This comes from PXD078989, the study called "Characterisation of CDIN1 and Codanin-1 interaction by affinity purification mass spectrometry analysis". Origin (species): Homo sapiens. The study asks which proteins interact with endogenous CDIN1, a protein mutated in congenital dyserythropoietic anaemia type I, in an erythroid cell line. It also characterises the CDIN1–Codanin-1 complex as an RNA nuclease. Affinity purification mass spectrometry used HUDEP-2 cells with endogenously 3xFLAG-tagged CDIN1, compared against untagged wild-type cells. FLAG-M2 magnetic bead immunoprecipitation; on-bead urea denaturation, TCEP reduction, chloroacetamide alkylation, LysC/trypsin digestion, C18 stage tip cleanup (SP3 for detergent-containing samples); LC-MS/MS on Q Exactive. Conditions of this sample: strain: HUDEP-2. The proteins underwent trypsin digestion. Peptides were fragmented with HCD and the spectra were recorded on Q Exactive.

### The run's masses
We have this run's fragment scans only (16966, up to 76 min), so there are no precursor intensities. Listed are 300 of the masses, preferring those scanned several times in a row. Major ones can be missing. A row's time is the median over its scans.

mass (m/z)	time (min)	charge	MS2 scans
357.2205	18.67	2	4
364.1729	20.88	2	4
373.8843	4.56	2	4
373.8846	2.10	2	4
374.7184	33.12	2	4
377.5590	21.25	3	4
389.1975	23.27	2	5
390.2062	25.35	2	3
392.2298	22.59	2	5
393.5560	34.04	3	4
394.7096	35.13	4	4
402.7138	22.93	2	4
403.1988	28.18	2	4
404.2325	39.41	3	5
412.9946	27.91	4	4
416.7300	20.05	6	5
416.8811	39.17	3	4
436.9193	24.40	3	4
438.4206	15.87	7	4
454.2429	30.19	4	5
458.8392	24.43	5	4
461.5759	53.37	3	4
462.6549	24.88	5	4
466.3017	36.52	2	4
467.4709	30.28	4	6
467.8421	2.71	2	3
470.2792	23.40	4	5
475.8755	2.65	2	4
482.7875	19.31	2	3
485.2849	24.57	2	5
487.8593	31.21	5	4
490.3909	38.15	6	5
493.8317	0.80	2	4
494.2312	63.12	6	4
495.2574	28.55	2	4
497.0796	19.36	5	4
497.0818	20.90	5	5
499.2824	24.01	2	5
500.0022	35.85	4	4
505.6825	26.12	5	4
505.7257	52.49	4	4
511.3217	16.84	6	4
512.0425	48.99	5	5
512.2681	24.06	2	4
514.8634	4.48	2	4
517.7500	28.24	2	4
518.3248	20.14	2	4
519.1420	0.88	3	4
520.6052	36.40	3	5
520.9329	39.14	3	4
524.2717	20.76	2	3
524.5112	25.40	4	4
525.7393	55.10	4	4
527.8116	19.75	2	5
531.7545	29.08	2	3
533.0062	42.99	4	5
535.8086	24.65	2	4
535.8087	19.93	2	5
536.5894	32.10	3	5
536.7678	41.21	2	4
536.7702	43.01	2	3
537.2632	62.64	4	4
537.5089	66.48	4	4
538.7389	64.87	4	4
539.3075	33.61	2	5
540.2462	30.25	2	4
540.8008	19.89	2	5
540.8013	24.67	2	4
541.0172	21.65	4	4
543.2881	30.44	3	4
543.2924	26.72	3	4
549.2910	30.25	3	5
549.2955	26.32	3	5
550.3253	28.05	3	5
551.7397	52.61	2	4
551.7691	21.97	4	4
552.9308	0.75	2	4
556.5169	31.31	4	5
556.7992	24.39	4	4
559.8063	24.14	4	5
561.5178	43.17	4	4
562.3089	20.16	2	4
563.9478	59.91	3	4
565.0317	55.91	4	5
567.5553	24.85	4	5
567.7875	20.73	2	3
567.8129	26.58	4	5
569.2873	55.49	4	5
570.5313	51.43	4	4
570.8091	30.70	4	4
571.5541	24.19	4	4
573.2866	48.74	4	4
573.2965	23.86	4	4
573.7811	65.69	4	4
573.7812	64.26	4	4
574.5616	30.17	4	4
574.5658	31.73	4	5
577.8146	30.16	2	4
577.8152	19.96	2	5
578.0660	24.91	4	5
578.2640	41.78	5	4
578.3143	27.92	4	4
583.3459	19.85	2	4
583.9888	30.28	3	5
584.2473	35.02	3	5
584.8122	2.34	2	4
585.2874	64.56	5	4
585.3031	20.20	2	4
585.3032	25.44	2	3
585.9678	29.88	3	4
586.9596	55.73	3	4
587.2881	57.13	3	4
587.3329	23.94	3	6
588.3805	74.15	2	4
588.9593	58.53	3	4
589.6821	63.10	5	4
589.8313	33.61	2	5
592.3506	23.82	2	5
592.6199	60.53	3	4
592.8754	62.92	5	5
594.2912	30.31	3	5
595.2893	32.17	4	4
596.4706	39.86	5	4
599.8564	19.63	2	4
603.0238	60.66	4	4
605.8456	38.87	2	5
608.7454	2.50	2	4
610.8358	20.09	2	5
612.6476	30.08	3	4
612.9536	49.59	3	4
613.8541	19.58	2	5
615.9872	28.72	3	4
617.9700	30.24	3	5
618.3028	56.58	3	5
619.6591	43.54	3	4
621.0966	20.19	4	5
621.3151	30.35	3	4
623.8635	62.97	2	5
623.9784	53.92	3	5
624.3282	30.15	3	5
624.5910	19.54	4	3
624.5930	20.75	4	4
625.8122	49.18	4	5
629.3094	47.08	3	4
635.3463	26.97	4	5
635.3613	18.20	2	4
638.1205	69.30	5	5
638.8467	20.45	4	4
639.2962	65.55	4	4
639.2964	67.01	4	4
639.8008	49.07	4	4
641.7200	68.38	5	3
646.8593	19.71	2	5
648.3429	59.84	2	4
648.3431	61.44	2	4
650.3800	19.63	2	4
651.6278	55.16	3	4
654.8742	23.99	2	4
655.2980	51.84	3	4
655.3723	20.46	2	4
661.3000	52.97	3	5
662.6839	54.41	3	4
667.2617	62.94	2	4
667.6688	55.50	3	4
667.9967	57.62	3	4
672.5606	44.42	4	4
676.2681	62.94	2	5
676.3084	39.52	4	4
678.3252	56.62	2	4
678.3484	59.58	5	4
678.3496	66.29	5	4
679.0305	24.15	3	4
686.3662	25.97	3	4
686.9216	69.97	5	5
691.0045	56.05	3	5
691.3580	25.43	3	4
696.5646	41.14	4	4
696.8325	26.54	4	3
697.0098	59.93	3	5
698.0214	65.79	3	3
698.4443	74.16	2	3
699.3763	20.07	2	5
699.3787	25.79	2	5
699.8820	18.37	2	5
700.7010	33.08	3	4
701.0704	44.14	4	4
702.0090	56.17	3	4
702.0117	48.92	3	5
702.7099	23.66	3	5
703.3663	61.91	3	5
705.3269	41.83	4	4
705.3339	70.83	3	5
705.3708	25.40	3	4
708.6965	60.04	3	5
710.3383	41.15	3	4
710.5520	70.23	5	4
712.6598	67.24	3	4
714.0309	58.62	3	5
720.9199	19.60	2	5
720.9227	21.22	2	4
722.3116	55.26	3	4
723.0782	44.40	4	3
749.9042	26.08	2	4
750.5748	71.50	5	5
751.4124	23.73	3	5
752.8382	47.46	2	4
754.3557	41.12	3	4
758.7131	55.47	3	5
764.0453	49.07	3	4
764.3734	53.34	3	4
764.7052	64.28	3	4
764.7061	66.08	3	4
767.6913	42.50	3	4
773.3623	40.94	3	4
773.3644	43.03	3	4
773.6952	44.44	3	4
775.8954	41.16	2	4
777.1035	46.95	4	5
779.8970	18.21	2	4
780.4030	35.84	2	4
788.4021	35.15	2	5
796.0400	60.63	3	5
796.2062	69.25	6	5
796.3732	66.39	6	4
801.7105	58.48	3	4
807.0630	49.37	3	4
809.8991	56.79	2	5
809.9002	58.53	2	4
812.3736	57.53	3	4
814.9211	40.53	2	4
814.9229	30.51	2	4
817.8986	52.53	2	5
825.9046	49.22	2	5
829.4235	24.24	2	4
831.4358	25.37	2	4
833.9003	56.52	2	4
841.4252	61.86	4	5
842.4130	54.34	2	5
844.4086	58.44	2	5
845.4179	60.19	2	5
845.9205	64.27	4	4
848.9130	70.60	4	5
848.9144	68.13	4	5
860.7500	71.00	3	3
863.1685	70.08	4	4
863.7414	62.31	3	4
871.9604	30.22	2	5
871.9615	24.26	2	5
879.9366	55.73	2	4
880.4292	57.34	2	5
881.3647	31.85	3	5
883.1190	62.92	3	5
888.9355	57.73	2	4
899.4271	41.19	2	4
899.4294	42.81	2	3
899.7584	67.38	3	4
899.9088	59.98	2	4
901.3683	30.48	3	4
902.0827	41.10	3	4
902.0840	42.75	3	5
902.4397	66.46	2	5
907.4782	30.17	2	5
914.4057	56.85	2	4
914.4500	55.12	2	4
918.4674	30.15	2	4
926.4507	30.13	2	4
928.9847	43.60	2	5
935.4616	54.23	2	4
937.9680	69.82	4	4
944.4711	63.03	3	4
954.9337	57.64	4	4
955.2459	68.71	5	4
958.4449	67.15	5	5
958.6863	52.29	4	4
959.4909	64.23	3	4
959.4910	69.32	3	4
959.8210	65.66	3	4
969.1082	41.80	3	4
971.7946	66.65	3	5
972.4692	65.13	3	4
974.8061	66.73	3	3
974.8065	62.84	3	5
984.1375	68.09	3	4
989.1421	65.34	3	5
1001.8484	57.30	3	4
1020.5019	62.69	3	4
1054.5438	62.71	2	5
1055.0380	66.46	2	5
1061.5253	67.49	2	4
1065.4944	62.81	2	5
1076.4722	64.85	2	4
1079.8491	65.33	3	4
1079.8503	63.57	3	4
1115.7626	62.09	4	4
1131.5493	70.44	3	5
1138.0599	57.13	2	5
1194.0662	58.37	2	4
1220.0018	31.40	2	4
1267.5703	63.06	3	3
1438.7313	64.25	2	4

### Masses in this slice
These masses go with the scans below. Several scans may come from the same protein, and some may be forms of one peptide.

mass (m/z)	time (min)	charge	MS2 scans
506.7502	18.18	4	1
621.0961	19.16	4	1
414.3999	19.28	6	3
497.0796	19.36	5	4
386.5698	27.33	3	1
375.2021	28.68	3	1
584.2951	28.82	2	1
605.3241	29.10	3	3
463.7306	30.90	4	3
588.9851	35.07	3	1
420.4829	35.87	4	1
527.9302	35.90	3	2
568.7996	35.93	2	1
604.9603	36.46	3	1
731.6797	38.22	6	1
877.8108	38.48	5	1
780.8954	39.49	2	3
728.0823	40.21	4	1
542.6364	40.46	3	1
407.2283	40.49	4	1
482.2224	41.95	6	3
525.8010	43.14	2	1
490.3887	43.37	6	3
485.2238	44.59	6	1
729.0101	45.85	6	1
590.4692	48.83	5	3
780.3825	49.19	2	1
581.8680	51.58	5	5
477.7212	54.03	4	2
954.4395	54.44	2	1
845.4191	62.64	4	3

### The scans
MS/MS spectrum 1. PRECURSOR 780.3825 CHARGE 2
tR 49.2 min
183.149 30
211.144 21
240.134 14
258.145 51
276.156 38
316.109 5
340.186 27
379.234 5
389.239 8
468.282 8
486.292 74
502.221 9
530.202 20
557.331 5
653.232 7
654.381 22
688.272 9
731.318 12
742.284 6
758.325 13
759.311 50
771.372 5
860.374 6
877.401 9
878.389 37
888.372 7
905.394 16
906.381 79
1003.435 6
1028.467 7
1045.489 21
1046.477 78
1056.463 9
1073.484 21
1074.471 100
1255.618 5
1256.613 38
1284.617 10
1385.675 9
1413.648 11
ID: (+43.01)-AVDSNNQSKSPLEK, probability 30%
Annotation:
y2	276.156
y3	389.239
y4	486.292
b10	1074.471
b12	1284.617
b13	1413.648
y2-H2O	258.145
y4-H2O	468.282
b10-H2O	1056.463
PLE internal	340.186

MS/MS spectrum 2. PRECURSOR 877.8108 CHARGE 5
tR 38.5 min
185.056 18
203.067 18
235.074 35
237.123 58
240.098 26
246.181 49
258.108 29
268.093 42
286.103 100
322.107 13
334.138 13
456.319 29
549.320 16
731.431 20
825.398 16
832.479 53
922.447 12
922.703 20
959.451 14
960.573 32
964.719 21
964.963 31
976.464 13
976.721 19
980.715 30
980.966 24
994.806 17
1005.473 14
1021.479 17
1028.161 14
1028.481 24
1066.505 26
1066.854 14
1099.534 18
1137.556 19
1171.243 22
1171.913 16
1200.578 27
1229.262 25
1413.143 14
ID: DSTYSM(+15.99)SSTLTLTKDEYERHNSYTC(+57.02)EATHKTSTSPIVK, probability 60%
Annotation:
y2	246.181
y4	456.319
y7	731.431
y8	832.479
y9	960.573
y10 2+	549.320
y26 3+	1028.161
y28 3+	1099.534
b2	203.067
b2-H2O	185.056
b3-H2O	286.103
SM(+15.99)S internal	322.107

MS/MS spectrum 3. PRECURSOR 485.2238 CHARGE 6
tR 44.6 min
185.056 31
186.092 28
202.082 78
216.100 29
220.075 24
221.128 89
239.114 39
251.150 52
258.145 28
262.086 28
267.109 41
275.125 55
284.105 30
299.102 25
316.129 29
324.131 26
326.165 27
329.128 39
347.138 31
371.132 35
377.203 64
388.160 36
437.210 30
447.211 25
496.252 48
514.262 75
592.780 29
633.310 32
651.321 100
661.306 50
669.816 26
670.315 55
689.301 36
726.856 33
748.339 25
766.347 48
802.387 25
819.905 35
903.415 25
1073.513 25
ID: SNWEAGNTFTC(+57.02)SVLHEGLHN(+0.98)HHTEK, probability 90%
Annotation:
y3	377.203
y4	514.262
y5	651.321
y5 2+	326.165
y6	766.347
y7	903.415
y9	1073.513
y11 2+	670.315
y11 3+	447.211
y12 2+	726.856
y14 2+	819.905
b2	202.082
b3	388.160
y2-H2O	258.145
y4-H2O	496.252
y5-H2O	633.310
y6-H2O	748.339
y10-H2O 2+	592.780
y11-H2O 2+	661.306
b2-NH3	185.056
b3-NH3	371.132
HT internal	239.114
LH internal	251.150
TC(+57.02) internal	262.086
HE internal	267.109
HH internal	275.125
WE internal	316.129
HEG internal	324.131
C(+57.02)SV-H2O internal	329.128
C(+57.02)SV internal	347.138

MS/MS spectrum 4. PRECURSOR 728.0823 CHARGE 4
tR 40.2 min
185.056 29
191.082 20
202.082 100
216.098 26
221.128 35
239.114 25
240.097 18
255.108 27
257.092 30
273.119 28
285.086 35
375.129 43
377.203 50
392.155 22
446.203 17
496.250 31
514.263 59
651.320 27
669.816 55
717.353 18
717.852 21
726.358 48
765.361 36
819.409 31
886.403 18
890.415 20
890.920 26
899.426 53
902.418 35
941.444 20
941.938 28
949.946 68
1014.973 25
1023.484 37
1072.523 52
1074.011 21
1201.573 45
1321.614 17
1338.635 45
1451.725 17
Against scan 3, the neutral mass is about 3.00 Da heavier. Recurring here: scan 3's b2, y3, y4 and y5.
ID: SNW(+3.99)EAGNTFTC(+57.02)SVLHEGLHNHHTEK, probability 90%
Annotation:
y3	377.203
y4	514.263
y5	651.320
y6	765.361
y7	902.418
y9	1072.523
y10	1201.573
y11	1338.635
y11 2+	669.816
y12	1451.725
y12 2+	726.358
y14 2+	819.409
y15 2+	899.426
y16 2+	949.946
y17 2+	1023.484
y18 2+	1074.011
y24 3+	941.444
b2	202.082
b3	392.155
y4-H2O	496.250
y11-NH3	1321.614
y12-H2O 2+	717.353
y12-NH3 2+	717.852
y15-H2O 2+	890.415
y15-NH3 2+	890.920
y17-NH3 2+	1014.973
b2-NH3	185.056
b3-NH3	375.129
NT internal	216.098
HT internal	239.114
GNT-H2O internal	255.108
GNT internal	273.119

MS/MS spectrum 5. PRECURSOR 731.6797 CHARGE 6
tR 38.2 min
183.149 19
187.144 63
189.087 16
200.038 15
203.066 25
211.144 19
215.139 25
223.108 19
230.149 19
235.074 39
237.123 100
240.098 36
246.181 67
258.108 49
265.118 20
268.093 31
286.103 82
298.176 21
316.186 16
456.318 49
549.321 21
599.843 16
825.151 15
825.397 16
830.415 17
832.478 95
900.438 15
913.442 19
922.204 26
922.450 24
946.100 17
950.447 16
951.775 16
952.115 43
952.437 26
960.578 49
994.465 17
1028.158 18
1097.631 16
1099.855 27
ID: DSTYSM(+15.99)SSTLTLTKDEYERHNSYTC(+57.02)EATHKTSTSPIVK, probability 90%
Annotation:
y2	246.181
y4	456.318
y8	832.478
y9	960.578
y10	1097.631
y10 2+	549.321
y11 2+	599.843
y15 2+	830.415
y23 3+	913.442
y24 3+	951.775
y25 3+	994.465
y26 3+	1028.158
b2	203.066
b3-H2O	286.103
PI-CO internal	183.149
TL-CO internal	187.144
ST internal	189.087
PI internal	211.144
TL internal	215.139
TK internal	230.149
SM(+15.99) internal	235.074
TY-CO internal	237.123
TY internal	265.118
SPI internal	298.176
TLT internal	316.186
y24 3+ 13C	952.115

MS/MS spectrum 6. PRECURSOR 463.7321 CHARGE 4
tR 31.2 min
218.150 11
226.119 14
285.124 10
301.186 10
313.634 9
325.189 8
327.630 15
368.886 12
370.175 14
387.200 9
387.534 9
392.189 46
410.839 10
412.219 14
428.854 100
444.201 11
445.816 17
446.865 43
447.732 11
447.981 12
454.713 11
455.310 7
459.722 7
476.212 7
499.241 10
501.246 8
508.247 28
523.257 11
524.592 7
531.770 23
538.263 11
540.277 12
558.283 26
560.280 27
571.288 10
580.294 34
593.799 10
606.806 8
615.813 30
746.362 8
ID: unassigned

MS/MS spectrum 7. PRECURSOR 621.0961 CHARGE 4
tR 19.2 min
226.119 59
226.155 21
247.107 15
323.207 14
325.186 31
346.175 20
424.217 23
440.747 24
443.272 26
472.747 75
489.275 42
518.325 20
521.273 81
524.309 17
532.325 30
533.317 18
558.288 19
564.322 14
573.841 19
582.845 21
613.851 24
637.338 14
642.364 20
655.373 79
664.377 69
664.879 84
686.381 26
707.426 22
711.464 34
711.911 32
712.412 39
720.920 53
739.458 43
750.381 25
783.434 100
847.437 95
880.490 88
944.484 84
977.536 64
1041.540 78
ID: TKGRPKAPQVYTIPPPKEQM(+15.99)AK, probability 90%
Annotation:
y6	750.381
y7	847.437
y7 2+	424.217
y8	944.484
y8 2+	472.747
y9	1041.540
y9 2+	521.273
b4	443.272
b7	739.458
b10 2+	532.325
b11 2+	613.851
b12 2+	664.377
b13 2+	720.920
y5-CH4SO	558.288
y6-CH4SO	686.381
y7-CH4SO	783.434
y8-CH4SO	880.490
y8-CH4SO 2+	440.747
y9-CH4SO	977.536
y9-CH4SO 2+	489.275
b12-H2O 2+	655.373
b13-H2O 2+	711.911
b13-NH3 2+	712.412
a7	711.464
PQ internal	226.119
PK internal	226.155
PPK internal	323.207
PQV internal	325.186
b12 2+ 13C	664.879

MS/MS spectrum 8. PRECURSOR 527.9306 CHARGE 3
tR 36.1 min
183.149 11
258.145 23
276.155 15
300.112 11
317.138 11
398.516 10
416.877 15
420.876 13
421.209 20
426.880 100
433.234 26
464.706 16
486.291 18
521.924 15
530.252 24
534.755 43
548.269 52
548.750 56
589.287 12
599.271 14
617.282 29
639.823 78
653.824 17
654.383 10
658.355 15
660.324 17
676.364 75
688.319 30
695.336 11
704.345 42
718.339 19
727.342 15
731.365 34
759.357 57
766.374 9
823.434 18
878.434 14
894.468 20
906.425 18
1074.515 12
ID: no peptide assigned

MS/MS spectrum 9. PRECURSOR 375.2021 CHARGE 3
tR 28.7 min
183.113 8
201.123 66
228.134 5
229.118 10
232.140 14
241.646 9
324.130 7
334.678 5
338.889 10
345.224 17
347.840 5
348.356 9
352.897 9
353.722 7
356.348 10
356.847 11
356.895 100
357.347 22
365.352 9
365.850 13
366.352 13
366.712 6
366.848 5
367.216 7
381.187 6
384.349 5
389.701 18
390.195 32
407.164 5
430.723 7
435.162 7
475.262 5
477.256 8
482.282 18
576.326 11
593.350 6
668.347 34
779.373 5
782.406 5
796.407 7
ID: DLVQGEHLGR, probability 99%
Annotation:
y2	232.140
y3	345.224
y4	482.282
y4 2+	241.646
y6	668.347
y6 2+	334.678
y7	796.407
b2	229.118
b7	779.373
y7-H2O 2+	389.701
b7-H2O 2+	381.187
a2	201.123
VQ internal	228.134
GEH internal	324.130

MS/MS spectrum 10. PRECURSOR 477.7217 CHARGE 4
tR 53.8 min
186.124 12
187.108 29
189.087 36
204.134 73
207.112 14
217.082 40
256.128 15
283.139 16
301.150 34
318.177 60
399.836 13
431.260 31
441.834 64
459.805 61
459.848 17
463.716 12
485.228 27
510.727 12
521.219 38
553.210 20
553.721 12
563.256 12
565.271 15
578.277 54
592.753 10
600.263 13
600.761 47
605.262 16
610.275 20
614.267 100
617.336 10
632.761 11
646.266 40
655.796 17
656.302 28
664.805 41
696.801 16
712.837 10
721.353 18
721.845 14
ID: SVSELPIM(+15.99)HQDWLNGK + a potassium ion in place of a proton (+37.956 Da) (site open), probability 40%
Annotation:
y2	204.134
y3	318.177
y4	431.260
y5	617.336
y11 2+	696.801
b2	187.108
b11 2+	646.266
y2-H2O	186.124
y3-NH3	301.150
y11-CH4SO 2+	664.805
b3-H2O	256.128

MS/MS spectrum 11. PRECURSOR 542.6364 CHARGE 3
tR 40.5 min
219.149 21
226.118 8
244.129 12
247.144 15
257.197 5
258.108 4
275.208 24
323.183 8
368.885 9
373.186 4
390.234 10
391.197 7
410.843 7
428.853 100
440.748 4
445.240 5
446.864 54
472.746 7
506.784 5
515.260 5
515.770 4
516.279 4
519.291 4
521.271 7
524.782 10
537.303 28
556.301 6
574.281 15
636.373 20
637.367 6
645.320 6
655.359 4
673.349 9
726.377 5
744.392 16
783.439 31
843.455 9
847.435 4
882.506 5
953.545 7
ID: STKQEVAVFVFDKK, probability 99%
Annotation:
y2	275.208
y3	390.234
y4	537.303
y5	636.373
y6	783.439
y7	882.506
y8	953.545
y11 2+	655.359
b4	445.240
b5	574.281
b6	673.349
b7	744.392
b8	843.455
y2-H2O	257.197
y4-H2O	519.291
b7-H2O	726.377
FDK internal	391.197

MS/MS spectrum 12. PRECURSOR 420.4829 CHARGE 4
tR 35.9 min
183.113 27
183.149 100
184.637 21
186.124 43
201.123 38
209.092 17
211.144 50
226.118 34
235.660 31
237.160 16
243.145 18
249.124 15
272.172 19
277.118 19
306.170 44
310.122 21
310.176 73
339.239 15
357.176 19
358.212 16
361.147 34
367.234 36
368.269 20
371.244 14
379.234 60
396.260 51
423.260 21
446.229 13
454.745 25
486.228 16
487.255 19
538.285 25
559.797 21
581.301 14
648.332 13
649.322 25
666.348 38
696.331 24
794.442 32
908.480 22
ID: GKPIFEVNKQDIYK, probability 99%
Annotation:
y2	310.176
y3	423.260
y4	538.285
y5	666.348
y6	794.442
y7	908.480
y7 2+	454.745
b2	186.124
b4	396.260
b5 2+	272.172
y5-H2O	648.332
y5-NH3	649.322
y7-NH3 2+	446.229
y9-H2O 2+	559.797
b4-NH3	379.234
PI-CO internal	183.149
PI internal	211.144
NK internal	243.145
FE-CO internal	249.124
FE internal	277.118
KPI internal	339.239
QDI internal	357.176
PIF internal	358.212
NKQD internal	486.228
PIFE internal	487.255

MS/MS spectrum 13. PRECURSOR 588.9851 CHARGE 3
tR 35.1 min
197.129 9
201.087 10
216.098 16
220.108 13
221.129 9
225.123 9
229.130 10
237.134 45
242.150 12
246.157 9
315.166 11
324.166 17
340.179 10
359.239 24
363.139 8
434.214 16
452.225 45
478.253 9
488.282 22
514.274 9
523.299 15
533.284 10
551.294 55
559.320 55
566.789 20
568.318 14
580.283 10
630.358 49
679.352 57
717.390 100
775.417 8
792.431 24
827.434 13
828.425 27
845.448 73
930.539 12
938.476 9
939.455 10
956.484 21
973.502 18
ID: no peptide assigned

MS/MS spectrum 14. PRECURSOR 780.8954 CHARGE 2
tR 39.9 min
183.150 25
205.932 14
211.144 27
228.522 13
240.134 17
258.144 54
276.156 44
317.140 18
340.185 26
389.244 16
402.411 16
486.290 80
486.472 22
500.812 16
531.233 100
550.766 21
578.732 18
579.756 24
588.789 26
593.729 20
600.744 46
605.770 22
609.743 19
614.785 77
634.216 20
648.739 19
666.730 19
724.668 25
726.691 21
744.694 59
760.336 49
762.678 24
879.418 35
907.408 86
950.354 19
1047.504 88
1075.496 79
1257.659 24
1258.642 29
ID: C(+57.02)RVN(+0.98)SAAFPAPIEK, probability 98%
Annotation:
y2	276.156
y3	389.244
y4	486.290
b2	317.140
b4	531.233
b7	760.336
b8	907.408
b10	1075.496
y2-H2O	258.144
a8	879.418
a10	1047.504
PIE internal	340.185

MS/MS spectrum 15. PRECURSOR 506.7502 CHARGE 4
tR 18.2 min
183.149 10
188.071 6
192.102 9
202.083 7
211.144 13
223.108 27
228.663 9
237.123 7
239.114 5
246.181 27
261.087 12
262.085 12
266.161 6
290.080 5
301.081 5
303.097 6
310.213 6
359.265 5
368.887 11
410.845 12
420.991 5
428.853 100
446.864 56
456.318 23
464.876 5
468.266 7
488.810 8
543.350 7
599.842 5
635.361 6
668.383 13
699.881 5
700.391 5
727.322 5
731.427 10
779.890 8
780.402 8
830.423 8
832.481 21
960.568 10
Relative to scan 5, this peptide measures about 2361.06 Da lighter. The peaks in common include scan 5's y2, y4, y8, y9, y11 2+ and y15 2+.
ID: NSYTC(+57.02)EATHKTSTSPIVK, probability 99%
Annotation:
y2	246.181
y3	359.265
y4	456.318
y4 2+	228.663
y5	543.350
y7	731.427
y8	832.481
y9	960.568
y11 2+	599.842
y12 2+	635.361
y13 2+	699.881
y14 2+	779.890
y15 2+	830.423
b2	202.083
PIV internal	310.213

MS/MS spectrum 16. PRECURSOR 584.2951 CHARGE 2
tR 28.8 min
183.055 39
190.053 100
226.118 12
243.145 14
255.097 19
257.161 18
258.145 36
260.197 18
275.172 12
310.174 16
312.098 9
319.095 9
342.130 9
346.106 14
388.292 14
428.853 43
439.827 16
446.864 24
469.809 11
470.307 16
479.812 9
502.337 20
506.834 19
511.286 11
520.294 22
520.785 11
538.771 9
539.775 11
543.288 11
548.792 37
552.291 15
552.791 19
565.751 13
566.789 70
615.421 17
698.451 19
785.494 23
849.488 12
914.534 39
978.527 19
ID: (+42.01)-M(+15.99)ESM(+15.99)LNKLK, probability 99%
Annotation:
y2	260.197
y3	388.292
y4	502.337
y5	615.421
y7	849.488
y8	978.527
b1	190.053
b2	319.095
y7-CH4SO	785.494
y8-CH4SO	914.534
b2-CH4SO	255.097
b3-CH4SO	342.130
precursor-CH4SO 2+	552.291
precursor-CH4SO 2+ 13C	552.791

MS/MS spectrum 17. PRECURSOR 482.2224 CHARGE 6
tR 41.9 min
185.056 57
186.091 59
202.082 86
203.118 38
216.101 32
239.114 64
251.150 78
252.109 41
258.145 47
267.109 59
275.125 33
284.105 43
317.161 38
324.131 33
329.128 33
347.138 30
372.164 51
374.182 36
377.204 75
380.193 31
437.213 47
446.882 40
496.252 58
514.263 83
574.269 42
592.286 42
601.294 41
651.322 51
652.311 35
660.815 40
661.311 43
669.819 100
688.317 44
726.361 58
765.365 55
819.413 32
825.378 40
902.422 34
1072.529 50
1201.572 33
ID: SNWEAGN(-17.03)TFTC(+57.02)SVLHEGLHNHHTEK, probability 30% / SN(-17.03)WEAGNTFTC(+57.02)SVLHEGLHNHHTEK, probability 5%
Annotation (first sequence):
y3	377.204
y4	514.263
y5	651.322
y6	765.365
y7	902.422
y9	1072.529
y10	1201.572
y10 2+	601.294
y11 2+	669.819
y11 3+	446.882
y12 2+	726.361
y14 2+	819.413
b2	202.082
y2-H2O	258.145
y4-H2O	496.252
y5-H2O 2+	317.161
y6-H2O 2+	374.182
y10-H2O 2+	592.286
y11-H2O 2+	660.815
y11-NH3 2+	661.311
b2-NH3	185.056
HT internal	239.114
LH internal	251.150
HN internal	252.109
HE internal	267.109
HH internal	275.125
HEG internal	324.131
C(+57.02)SV-H2O internal	329.128
C(+57.02)SV internal	347.138
LHE internal	380.193
LHEG internal	437.213

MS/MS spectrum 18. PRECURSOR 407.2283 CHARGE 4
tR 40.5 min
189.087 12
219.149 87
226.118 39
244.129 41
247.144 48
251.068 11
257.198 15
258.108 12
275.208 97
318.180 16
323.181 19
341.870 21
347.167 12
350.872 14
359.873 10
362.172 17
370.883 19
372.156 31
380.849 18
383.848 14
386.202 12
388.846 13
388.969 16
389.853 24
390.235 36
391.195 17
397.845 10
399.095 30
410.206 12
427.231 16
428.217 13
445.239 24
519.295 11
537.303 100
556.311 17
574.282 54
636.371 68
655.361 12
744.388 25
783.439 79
The same neutral mass as scan 11, in a different charge state and at about the same time. Shared peaks include scan 11's b5, b7, y2, y3, y4, y5, y6 and y11 2+.
ID: STKQEVAVFVFDKK, probability 99%
Annotation:
y2	275.208
y3	390.235
y4	537.303
y5	636.371
y6	783.439
y11 2+	655.361
b2	189.087
b4	445.239
b5	574.282
b7	744.388
y2-H2O	257.198
y4-H2O	519.295
b4-H2O	427.231
b4-NH3	428.217
VF-CO internal	219.149
DK internal	244.129
VF internal	247.144
QE internal	258.108
AVF internal	318.180
VFD internal	362.172
KQE internal	386.202
FDK internal	391.195

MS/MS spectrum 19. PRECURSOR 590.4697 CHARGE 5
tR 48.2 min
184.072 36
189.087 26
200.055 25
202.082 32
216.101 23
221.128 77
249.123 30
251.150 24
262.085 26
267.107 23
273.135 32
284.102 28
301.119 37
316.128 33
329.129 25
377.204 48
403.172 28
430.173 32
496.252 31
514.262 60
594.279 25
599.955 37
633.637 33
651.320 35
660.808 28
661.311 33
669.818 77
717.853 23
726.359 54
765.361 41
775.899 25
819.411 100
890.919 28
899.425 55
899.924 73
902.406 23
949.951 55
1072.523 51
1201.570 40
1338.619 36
ID: unknown

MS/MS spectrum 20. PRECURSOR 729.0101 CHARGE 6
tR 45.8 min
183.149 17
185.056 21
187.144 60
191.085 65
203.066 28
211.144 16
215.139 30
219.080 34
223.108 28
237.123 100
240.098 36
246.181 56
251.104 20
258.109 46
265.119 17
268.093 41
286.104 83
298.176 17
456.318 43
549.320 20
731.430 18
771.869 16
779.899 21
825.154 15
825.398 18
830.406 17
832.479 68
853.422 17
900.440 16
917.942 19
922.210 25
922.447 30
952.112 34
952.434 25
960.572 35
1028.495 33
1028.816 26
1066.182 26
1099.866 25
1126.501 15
Compared with scan 5, the neutral mass is about 16.02 Da lighter. Shared peaks include scan 5's b2, y2, y4, y8, y9 and y10 2+.
ID: DSTYSMSSTLTLTKDEYERHNSYTC(+57.02)EATHKTSTSPIVK, probability 60%
Annotation:
y2	246.181
y4	456.318
y7	731.430
y8	832.479
y9	960.572
y10 2+	549.320
y14 2+	779.899
b2	203.066
b2-H2O	185.056
b3-H2O	286.104
SPI internal	298.176

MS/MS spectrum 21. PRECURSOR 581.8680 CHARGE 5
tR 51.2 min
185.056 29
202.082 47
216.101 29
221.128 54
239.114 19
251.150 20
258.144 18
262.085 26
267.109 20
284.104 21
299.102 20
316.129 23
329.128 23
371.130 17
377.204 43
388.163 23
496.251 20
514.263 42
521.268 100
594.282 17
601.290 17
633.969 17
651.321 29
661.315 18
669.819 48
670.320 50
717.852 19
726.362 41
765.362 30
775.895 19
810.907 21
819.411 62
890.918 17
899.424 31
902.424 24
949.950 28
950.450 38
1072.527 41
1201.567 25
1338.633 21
Relative to scan 3, the neutral mass is about 1.00 Da lighter. Recurring here: scan 3's b2, b3, y3, y4 and y5. Shifted by that mass, divided by the ion's charge: scan 3's y6 to 765.362, y7 to 902.424, y9 to 1072.527, y11 2+ to 669.819, y12 2+ to 726.362.
ID: SNWEAGNTFTC(+57.02)SVLHEGLHNHHTEK, probability 99%
Annotation:
y3	377.204
y4	514.263
y5	651.321
y6	765.362
y7	902.424
y9	1072.527
y10	1201.567
y10 2+	601.290
y11	1338.633
y11 2+	669.819
y12 2+	726.362
y13 2+	775.895
y14 2+	819.411
y15 2+	899.424
y16 2+	949.950
b2	202.082
b3	388.163
y2-H2O	258.144
y4-H2O	496.251
y12-NH3 2+	717.852
y15-NH3 2+	890.918
b2-NH3	185.056
HT internal	239.114
LH internal	251.150
TC(+57.02) internal	262.085
HE internal	267.109
WE internal	316.129
y11 2+ 13C	670.320
y16 2+ 13C	950.450

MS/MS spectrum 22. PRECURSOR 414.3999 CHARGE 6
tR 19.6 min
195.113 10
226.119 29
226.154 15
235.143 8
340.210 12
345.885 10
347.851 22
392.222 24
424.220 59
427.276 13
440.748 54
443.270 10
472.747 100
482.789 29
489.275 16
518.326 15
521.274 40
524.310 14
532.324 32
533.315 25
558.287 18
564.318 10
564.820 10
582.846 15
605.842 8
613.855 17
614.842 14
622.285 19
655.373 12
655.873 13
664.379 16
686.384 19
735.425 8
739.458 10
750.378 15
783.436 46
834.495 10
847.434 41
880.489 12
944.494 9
Same neutral mass as scan 7, at another charge and at about the same time. Recurring here: scan 7's b11 2+, b12 2+, y6, y7, y7 2+, y8, y8 2+ and y9 2+.
ID: TKGRPKAPQVYTIPPPKEQM(+15.99)AK, probability 99%
Annotation:
y5	622.285
y6	750.378
y7	847.434
y7 2+	424.220
y8	944.494
y8 2+	472.747
y9 2+	521.274
y9 3+	347.851
b4	443.270
b7	739.458
b9 2+	482.789
b10 2+	532.324
b11 2+	613.855
b12 2+	664.379
y5-CH4SO	558.287
y6-CH4SO	686.384
y7-CH4SO	783.436
y7-CH4SO 2+	392.222
y8-CH4SO	880.489
y8-CH4SO 2+	440.748
y9-CH4SO 2+	489.275
b12-H2O 2+	655.373
PP internal	195.113
PQ internal	226.119
PK internal	226.154
b12-H2O 2+ 13C	655.873

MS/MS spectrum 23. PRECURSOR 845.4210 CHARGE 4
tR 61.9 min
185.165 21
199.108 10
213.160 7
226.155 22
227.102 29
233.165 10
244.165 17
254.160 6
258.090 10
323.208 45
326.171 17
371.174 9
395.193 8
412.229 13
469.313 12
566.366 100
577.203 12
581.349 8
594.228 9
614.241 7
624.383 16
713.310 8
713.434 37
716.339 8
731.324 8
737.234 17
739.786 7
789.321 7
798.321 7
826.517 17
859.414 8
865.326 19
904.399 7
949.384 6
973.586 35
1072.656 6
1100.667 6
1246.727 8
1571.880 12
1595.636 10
ID: IVPRDC(+47.98)GC(+57.02)KPC(+57.02)IC(+57.02)TVPEVSSVFIFPPKPK, probability 35%
Annotation:
y2	244.165
y4	469.313
y5	566.366
y6	713.434
y7	826.517
y8	973.586
y9	1072.656
y11	1246.727
y14	1571.880
b2	213.160
b8	949.384
b15 2+	904.399
y2-H2O	226.155
a2	185.165
PE-CO internal	199.108
PE internal	227.102
PR internal	254.160
PC(+57.02) internal	258.090
PPK internal	323.208
VPE internal	326.171
PC(+57.02)I internal	371.174
PRDC(+47.98)G internal	577.203
PC(+57.02)IC(+57.02)TV internal	731.324
PRDC(+47.98)GC(+57.02) internal	737.234

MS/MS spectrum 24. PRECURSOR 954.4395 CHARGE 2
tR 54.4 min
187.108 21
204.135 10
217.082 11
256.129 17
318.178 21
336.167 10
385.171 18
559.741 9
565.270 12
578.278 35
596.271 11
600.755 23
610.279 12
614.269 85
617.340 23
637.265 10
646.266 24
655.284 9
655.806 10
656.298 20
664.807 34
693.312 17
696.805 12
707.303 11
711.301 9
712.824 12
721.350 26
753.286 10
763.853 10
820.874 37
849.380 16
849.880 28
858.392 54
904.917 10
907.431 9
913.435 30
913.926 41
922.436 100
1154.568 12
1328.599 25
ID: SVSELPIM(+15.99)HQDWLNGK and a potassium ion in place of a proton (+37.956 Da), position not fixed by the fragments, probability 40%
Annotation:
y2	204.135
y3	318.178
y5	617.340
y11 2+	696.805
b2	187.108
b11 2+	646.266
y6-NH3	753.286
y11-CH4SO 2+	664.807
b3-H2O	256.129
b4-H2O	385.171
b11-H2O 2+	637.265
precursor-CH4SO 2+	922.436

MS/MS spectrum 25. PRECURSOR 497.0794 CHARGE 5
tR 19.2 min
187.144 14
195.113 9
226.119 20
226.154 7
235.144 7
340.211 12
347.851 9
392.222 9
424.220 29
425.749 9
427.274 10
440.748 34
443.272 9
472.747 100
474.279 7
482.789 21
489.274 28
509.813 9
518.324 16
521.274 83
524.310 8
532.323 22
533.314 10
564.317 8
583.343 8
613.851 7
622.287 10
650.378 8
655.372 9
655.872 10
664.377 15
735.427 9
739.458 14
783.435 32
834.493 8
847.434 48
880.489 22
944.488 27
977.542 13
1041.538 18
The same neutral mass as scan 22, in a different charge state and at about the same time. Recurring here: that scan's b12 2+, y5, y7, y7 2+, y8, y8 2+, y9 2+ and y9 3+.
ID: TKGRPKAPQVYTIPPPKEQM(+15.99)AK, probability 90%
Annotation:
y5	622.287
y7	847.434
y7 2+	424.220
y8	944.488
y8 2+	472.747
y9	1041.538
y9 2+	521.274
y9 3+	347.851
b4	443.272
b7	739.458
b9 2+	482.789
b10 2+	532.323
b11 2+	613.851
b12 2+	664.377
y7-CH4SO	783.435
y7-CH4SO 2+	392.222
y8-CH4SO	880.489
y8-CH4SO 2+	440.748
y9-CH4SO	977.542
y9-CH4SO 2+	489.274
b9-NH3 2+	474.279
b12-H2O 2+	655.372
PP internal	195.113
PQ internal	226.119
PK internal	226.154
b12-H2O 2+ 13C	655.872

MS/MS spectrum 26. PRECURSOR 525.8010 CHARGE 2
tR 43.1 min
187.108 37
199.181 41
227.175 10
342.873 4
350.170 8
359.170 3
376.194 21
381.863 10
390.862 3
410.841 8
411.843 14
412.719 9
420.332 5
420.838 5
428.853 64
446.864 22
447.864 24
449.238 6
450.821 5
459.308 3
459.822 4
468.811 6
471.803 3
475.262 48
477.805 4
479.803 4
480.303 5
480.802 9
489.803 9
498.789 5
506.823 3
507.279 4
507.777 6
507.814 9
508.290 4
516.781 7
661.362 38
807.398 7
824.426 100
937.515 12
ID: LIYK(+58.01)VSNR, probability 75%
Annotation:
y3	376.194
y4	475.262
y5	661.362
y6	824.426
y6 2+	412.719
y7	937.515
b2	227.175
y3-NH3	359.170
y6-NH3	807.398
a2	199.181
VS internal	187.108
YK(+58.01) internal	350.170
YK(+58.01)V internal	449.238

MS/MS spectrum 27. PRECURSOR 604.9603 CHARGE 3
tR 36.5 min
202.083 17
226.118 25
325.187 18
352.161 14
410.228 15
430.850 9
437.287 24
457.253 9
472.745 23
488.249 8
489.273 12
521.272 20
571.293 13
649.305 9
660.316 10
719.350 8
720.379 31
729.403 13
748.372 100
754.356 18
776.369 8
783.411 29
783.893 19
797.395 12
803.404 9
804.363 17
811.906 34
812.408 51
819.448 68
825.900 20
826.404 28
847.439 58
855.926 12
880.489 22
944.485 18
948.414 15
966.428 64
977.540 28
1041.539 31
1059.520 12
ID: FNIWPGYRW(+31.99)DGVDR, probability 20% / FNIW(+31.99)PGYRWDGVDR, probability 15% / KEEDGTLERGHWNNK, probability 5%
Annotation (first sequence):
y12 2+	776.369

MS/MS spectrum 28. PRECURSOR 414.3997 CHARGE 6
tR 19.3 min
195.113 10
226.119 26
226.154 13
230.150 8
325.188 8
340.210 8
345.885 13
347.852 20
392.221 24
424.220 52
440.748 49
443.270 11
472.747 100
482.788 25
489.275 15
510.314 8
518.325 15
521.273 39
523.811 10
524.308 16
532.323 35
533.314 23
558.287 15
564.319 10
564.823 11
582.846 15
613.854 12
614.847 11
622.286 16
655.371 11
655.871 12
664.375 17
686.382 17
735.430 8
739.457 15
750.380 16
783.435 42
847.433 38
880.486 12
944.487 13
The same neutral mass as scan 7, in a different charge state and at about the same time. Recurring here: that scan's b11 2+, b12 2+, y6, y7, y7 2+, y8, y8 2+ and y9 2+.
ID: TKGRPKAPQVYTIPPPKEQM(+15.99)AK, probability 99%
Annotation:
y5	622.286
y6	750.380
y7	847.433
y7 2+	424.220
y8	944.487
y8 2+	472.747
y9 2+	521.273
y9 3+	347.852
b2	230.150
b4	443.270
b7	739.457
b9 2+	482.788
b10 2+	532.323
b11 2+	613.854
b12 2+	664.375
y5-CH4SO	558.287
y6-CH4SO	686.382
y7-CH4SO	783.435
y7-CH4SO 2+	392.221
y8-CH4SO	880.486
y8-CH4SO 2+	440.748
y9-CH4SO 2+	489.275
b10-NH3 2+	523.811
b12-H2O 2+	655.371
PP internal	195.113
PQ internal	226.119
PK internal	226.154
PQV internal	325.188
b12-H2O 2+ 13C	655.871

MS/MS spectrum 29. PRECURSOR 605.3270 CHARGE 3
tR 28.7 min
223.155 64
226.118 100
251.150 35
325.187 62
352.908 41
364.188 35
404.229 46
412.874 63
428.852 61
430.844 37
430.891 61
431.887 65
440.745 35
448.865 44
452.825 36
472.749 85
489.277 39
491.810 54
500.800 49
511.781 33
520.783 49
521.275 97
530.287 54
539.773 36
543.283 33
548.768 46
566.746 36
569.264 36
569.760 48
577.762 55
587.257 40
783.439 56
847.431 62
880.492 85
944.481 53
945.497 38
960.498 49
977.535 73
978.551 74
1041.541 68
ID: APQVYTIPPPKEQM(+15.99)AK, probability 40%
Annotation:
y7	847.431
y8	944.481
y8 2+	472.749
y9	1041.541
y9 2+	521.275
y7-CH4SO	783.439
y8-CH4SO	880.492
y8-CH4SO 2+	440.745
y9-CH4SO 2+	489.277

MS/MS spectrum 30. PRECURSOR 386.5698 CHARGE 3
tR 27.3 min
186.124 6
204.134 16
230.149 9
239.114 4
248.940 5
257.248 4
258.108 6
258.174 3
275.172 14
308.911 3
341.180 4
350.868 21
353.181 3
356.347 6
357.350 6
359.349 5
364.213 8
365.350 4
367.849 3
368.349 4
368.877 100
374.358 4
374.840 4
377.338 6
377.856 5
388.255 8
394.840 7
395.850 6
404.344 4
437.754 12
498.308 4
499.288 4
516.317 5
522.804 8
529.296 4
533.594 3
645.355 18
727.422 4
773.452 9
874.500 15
ID: LGITKEQLAGK, probability 99%
Annotation:
y2	204.134
y3	275.172
y4	388.255
y5	516.317
y6	645.355
y7	773.452
y8	874.500
y8 2+	437.754
y10 2+	522.804
y2-H2O	186.124
y5-NH3	499.288

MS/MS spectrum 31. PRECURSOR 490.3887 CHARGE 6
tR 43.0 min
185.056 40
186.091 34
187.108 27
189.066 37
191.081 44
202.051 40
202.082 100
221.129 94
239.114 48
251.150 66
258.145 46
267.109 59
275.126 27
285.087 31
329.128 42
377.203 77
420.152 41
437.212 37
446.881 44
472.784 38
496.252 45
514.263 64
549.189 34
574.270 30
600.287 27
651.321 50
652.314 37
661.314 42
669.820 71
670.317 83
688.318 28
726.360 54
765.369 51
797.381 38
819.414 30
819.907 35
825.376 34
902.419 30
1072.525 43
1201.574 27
Compared with scan 21, the neutral mass is about 31.98 Da heavier. The peaks in common include scan 21's y5, y6, y7, y9, y10, y11 2+, y12 2+ and y14 2+. Shifted by that mass: scan 21's b3 to 420.152.
ID: SNW(+31.99)EAGNTFTC(+57.02)SVLHEGLHNHHTEK, probability 90%
Annotation:
y3	377.203
y4	514.263
y5	651.321
y6	765.369
y7	902.419
y9	1072.525
y10	1201.574
y11 2+	669.820
y11 3+	446.881
y12 2+	726.360
y14 2+	819.414
b2	202.082
b3	420.152
b4	549.189
y2-H2O	258.145
y4-H2O	496.252
b2-NH3	185.056
SV internal	187.108
HT internal	239.114
LH internal	251.150
HE internal	267.109
HH internal	275.126
LHEG internal	437.212
y11 2+ 13C	670.317

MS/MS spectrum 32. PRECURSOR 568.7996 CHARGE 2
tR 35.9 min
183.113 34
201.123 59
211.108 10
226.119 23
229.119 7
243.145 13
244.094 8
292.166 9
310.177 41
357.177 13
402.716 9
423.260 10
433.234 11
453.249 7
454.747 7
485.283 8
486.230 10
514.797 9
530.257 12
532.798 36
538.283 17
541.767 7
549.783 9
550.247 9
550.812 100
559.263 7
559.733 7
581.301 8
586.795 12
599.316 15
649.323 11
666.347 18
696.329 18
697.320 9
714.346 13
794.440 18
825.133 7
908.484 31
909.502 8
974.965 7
Against scan 12, the neutral mass is about 542.32 Da lighter. Recurring here: that scan's y2, y3, y4, y5, y6, y7 and y7 2+.
ID: EVNKQDIYK, probability 99%
Annotation:
y2	310.177
y3	423.260
y4	538.283
y5	666.347
y6	794.440
y7	908.484
y7 2+	454.747
b2	229.119
b5	599.316
b6	714.346
y2-H2O	292.166
y5-NH3	649.323
b2-H2O	211.108
b4-H2O	453.249
b5-H2O	581.301
b6-H2O	696.329
b6-NH3	697.320
a2	201.123
NK internal	243.145
QD internal	244.094
QDI internal	357.177
NKQD internal	486.230

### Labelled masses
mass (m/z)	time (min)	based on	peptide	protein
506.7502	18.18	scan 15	NSYTC(+57.02)EATHKTSTSPIVK	-
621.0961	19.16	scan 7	TKGRPKAPQVYTIPPPKEQM(+15.99)AK	-
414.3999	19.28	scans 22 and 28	TKGRPKAPQVYTIPPPKEQM(+15.99)AK	-
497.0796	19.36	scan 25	TKGRPKAPQVYTIPPPKEQM(+15.99)AK	-
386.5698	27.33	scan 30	LGITKEQLAGK	SCYL2
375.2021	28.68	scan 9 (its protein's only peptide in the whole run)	DLVQGEHLGR	JAK1 (rests on one peptide)
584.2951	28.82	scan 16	(+42.01)-M(+15.99)ESM(+15.99)LNKLK	SCYL2
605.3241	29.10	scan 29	APQVYTIPPPKEQM(+15.99)AK (only a guess)	-
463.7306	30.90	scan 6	no label	-
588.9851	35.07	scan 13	no label	-
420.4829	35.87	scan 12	GKPIFEVNKQDIYK	SCYL2
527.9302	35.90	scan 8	no label	-
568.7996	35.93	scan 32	EVNKQDIYK	SCYL2
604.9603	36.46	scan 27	FNIWPGYRW(+31.99)DGVDR (only a guess)	BUD13, if the peptide is right
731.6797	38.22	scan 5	DSTYSM(+15.99)SSTLTLTKDEYERHNSYTC(+57.02)EATHKTSTSPIVK	-
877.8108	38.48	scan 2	DSTYSM(+15.99)SSTLTLTKDEYERHNSYTC(+57.02)EATHKTSTSPIVK (uncertain)	-
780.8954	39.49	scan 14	C(+57.02)RVN(+0.98)SAAFPAPIEK	-
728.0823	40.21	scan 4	SNW(+3.99)EAGNTFTC(+57.02)SVLHEGLHNHHTEK	-
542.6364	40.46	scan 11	STKQEVAVFVFDKK	SCYL2
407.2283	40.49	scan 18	STKQEVAVFVFDKK	SCYL2
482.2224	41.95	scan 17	SNWEAGN(-17.03)TFTC(+57.02)SVLHEGLHNHHTEK (only a guess)	-
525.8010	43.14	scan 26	LIYK(+58.01)VSNR (uncertain)	-
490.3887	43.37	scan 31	SNW(+31.99)EAGNTFTC(+57.02)SVLHEGLHNHHTEK	-
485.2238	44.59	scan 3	SNWEAGNTFTC(+57.02)SVLHEGLHN(+0.98)HHTEK	-
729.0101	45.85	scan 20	DSTYSMSSTLTLTKDEYERHNSYTC(+57.02)EATHKTSTSPIVK (uncertain)	-
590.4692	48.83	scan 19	no label	-
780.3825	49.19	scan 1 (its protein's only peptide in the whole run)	(+43.01)-AVDSNNQSKSPLEK (only a guess)	LCOR, if the peptide is right (rests on one peptide)
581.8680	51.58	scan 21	SNWEAGNTFTC(+57.02)SVLHEGLHNHHTEK	-
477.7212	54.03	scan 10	SVSELPIM(+15.99)HQDWLNGK and a potassium ion in place of a proton (+37.956 Da), position not fixed by the fragments (only a guess)	-
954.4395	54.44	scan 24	SVSELPIM(+15.99)HQDWLNGK plus a potassium ion in place of a proton (+37.956 Da), site not determined (only a guess)	-
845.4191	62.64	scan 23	IVPRDC(+47.98)GC(+57.02)KPC(+57.02)IC(+57.02)TVPEVSSVFIFPPKPK (only a guess)	-

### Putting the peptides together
- Scans 11, 12, 16, 18, 30 and 32: 5 peptides of SCY1-like protein 2 (SCYL2, Q6P3W7). These scans cover residues 1-9, 56-69, 263-276 and 559-569 of its 929 residues.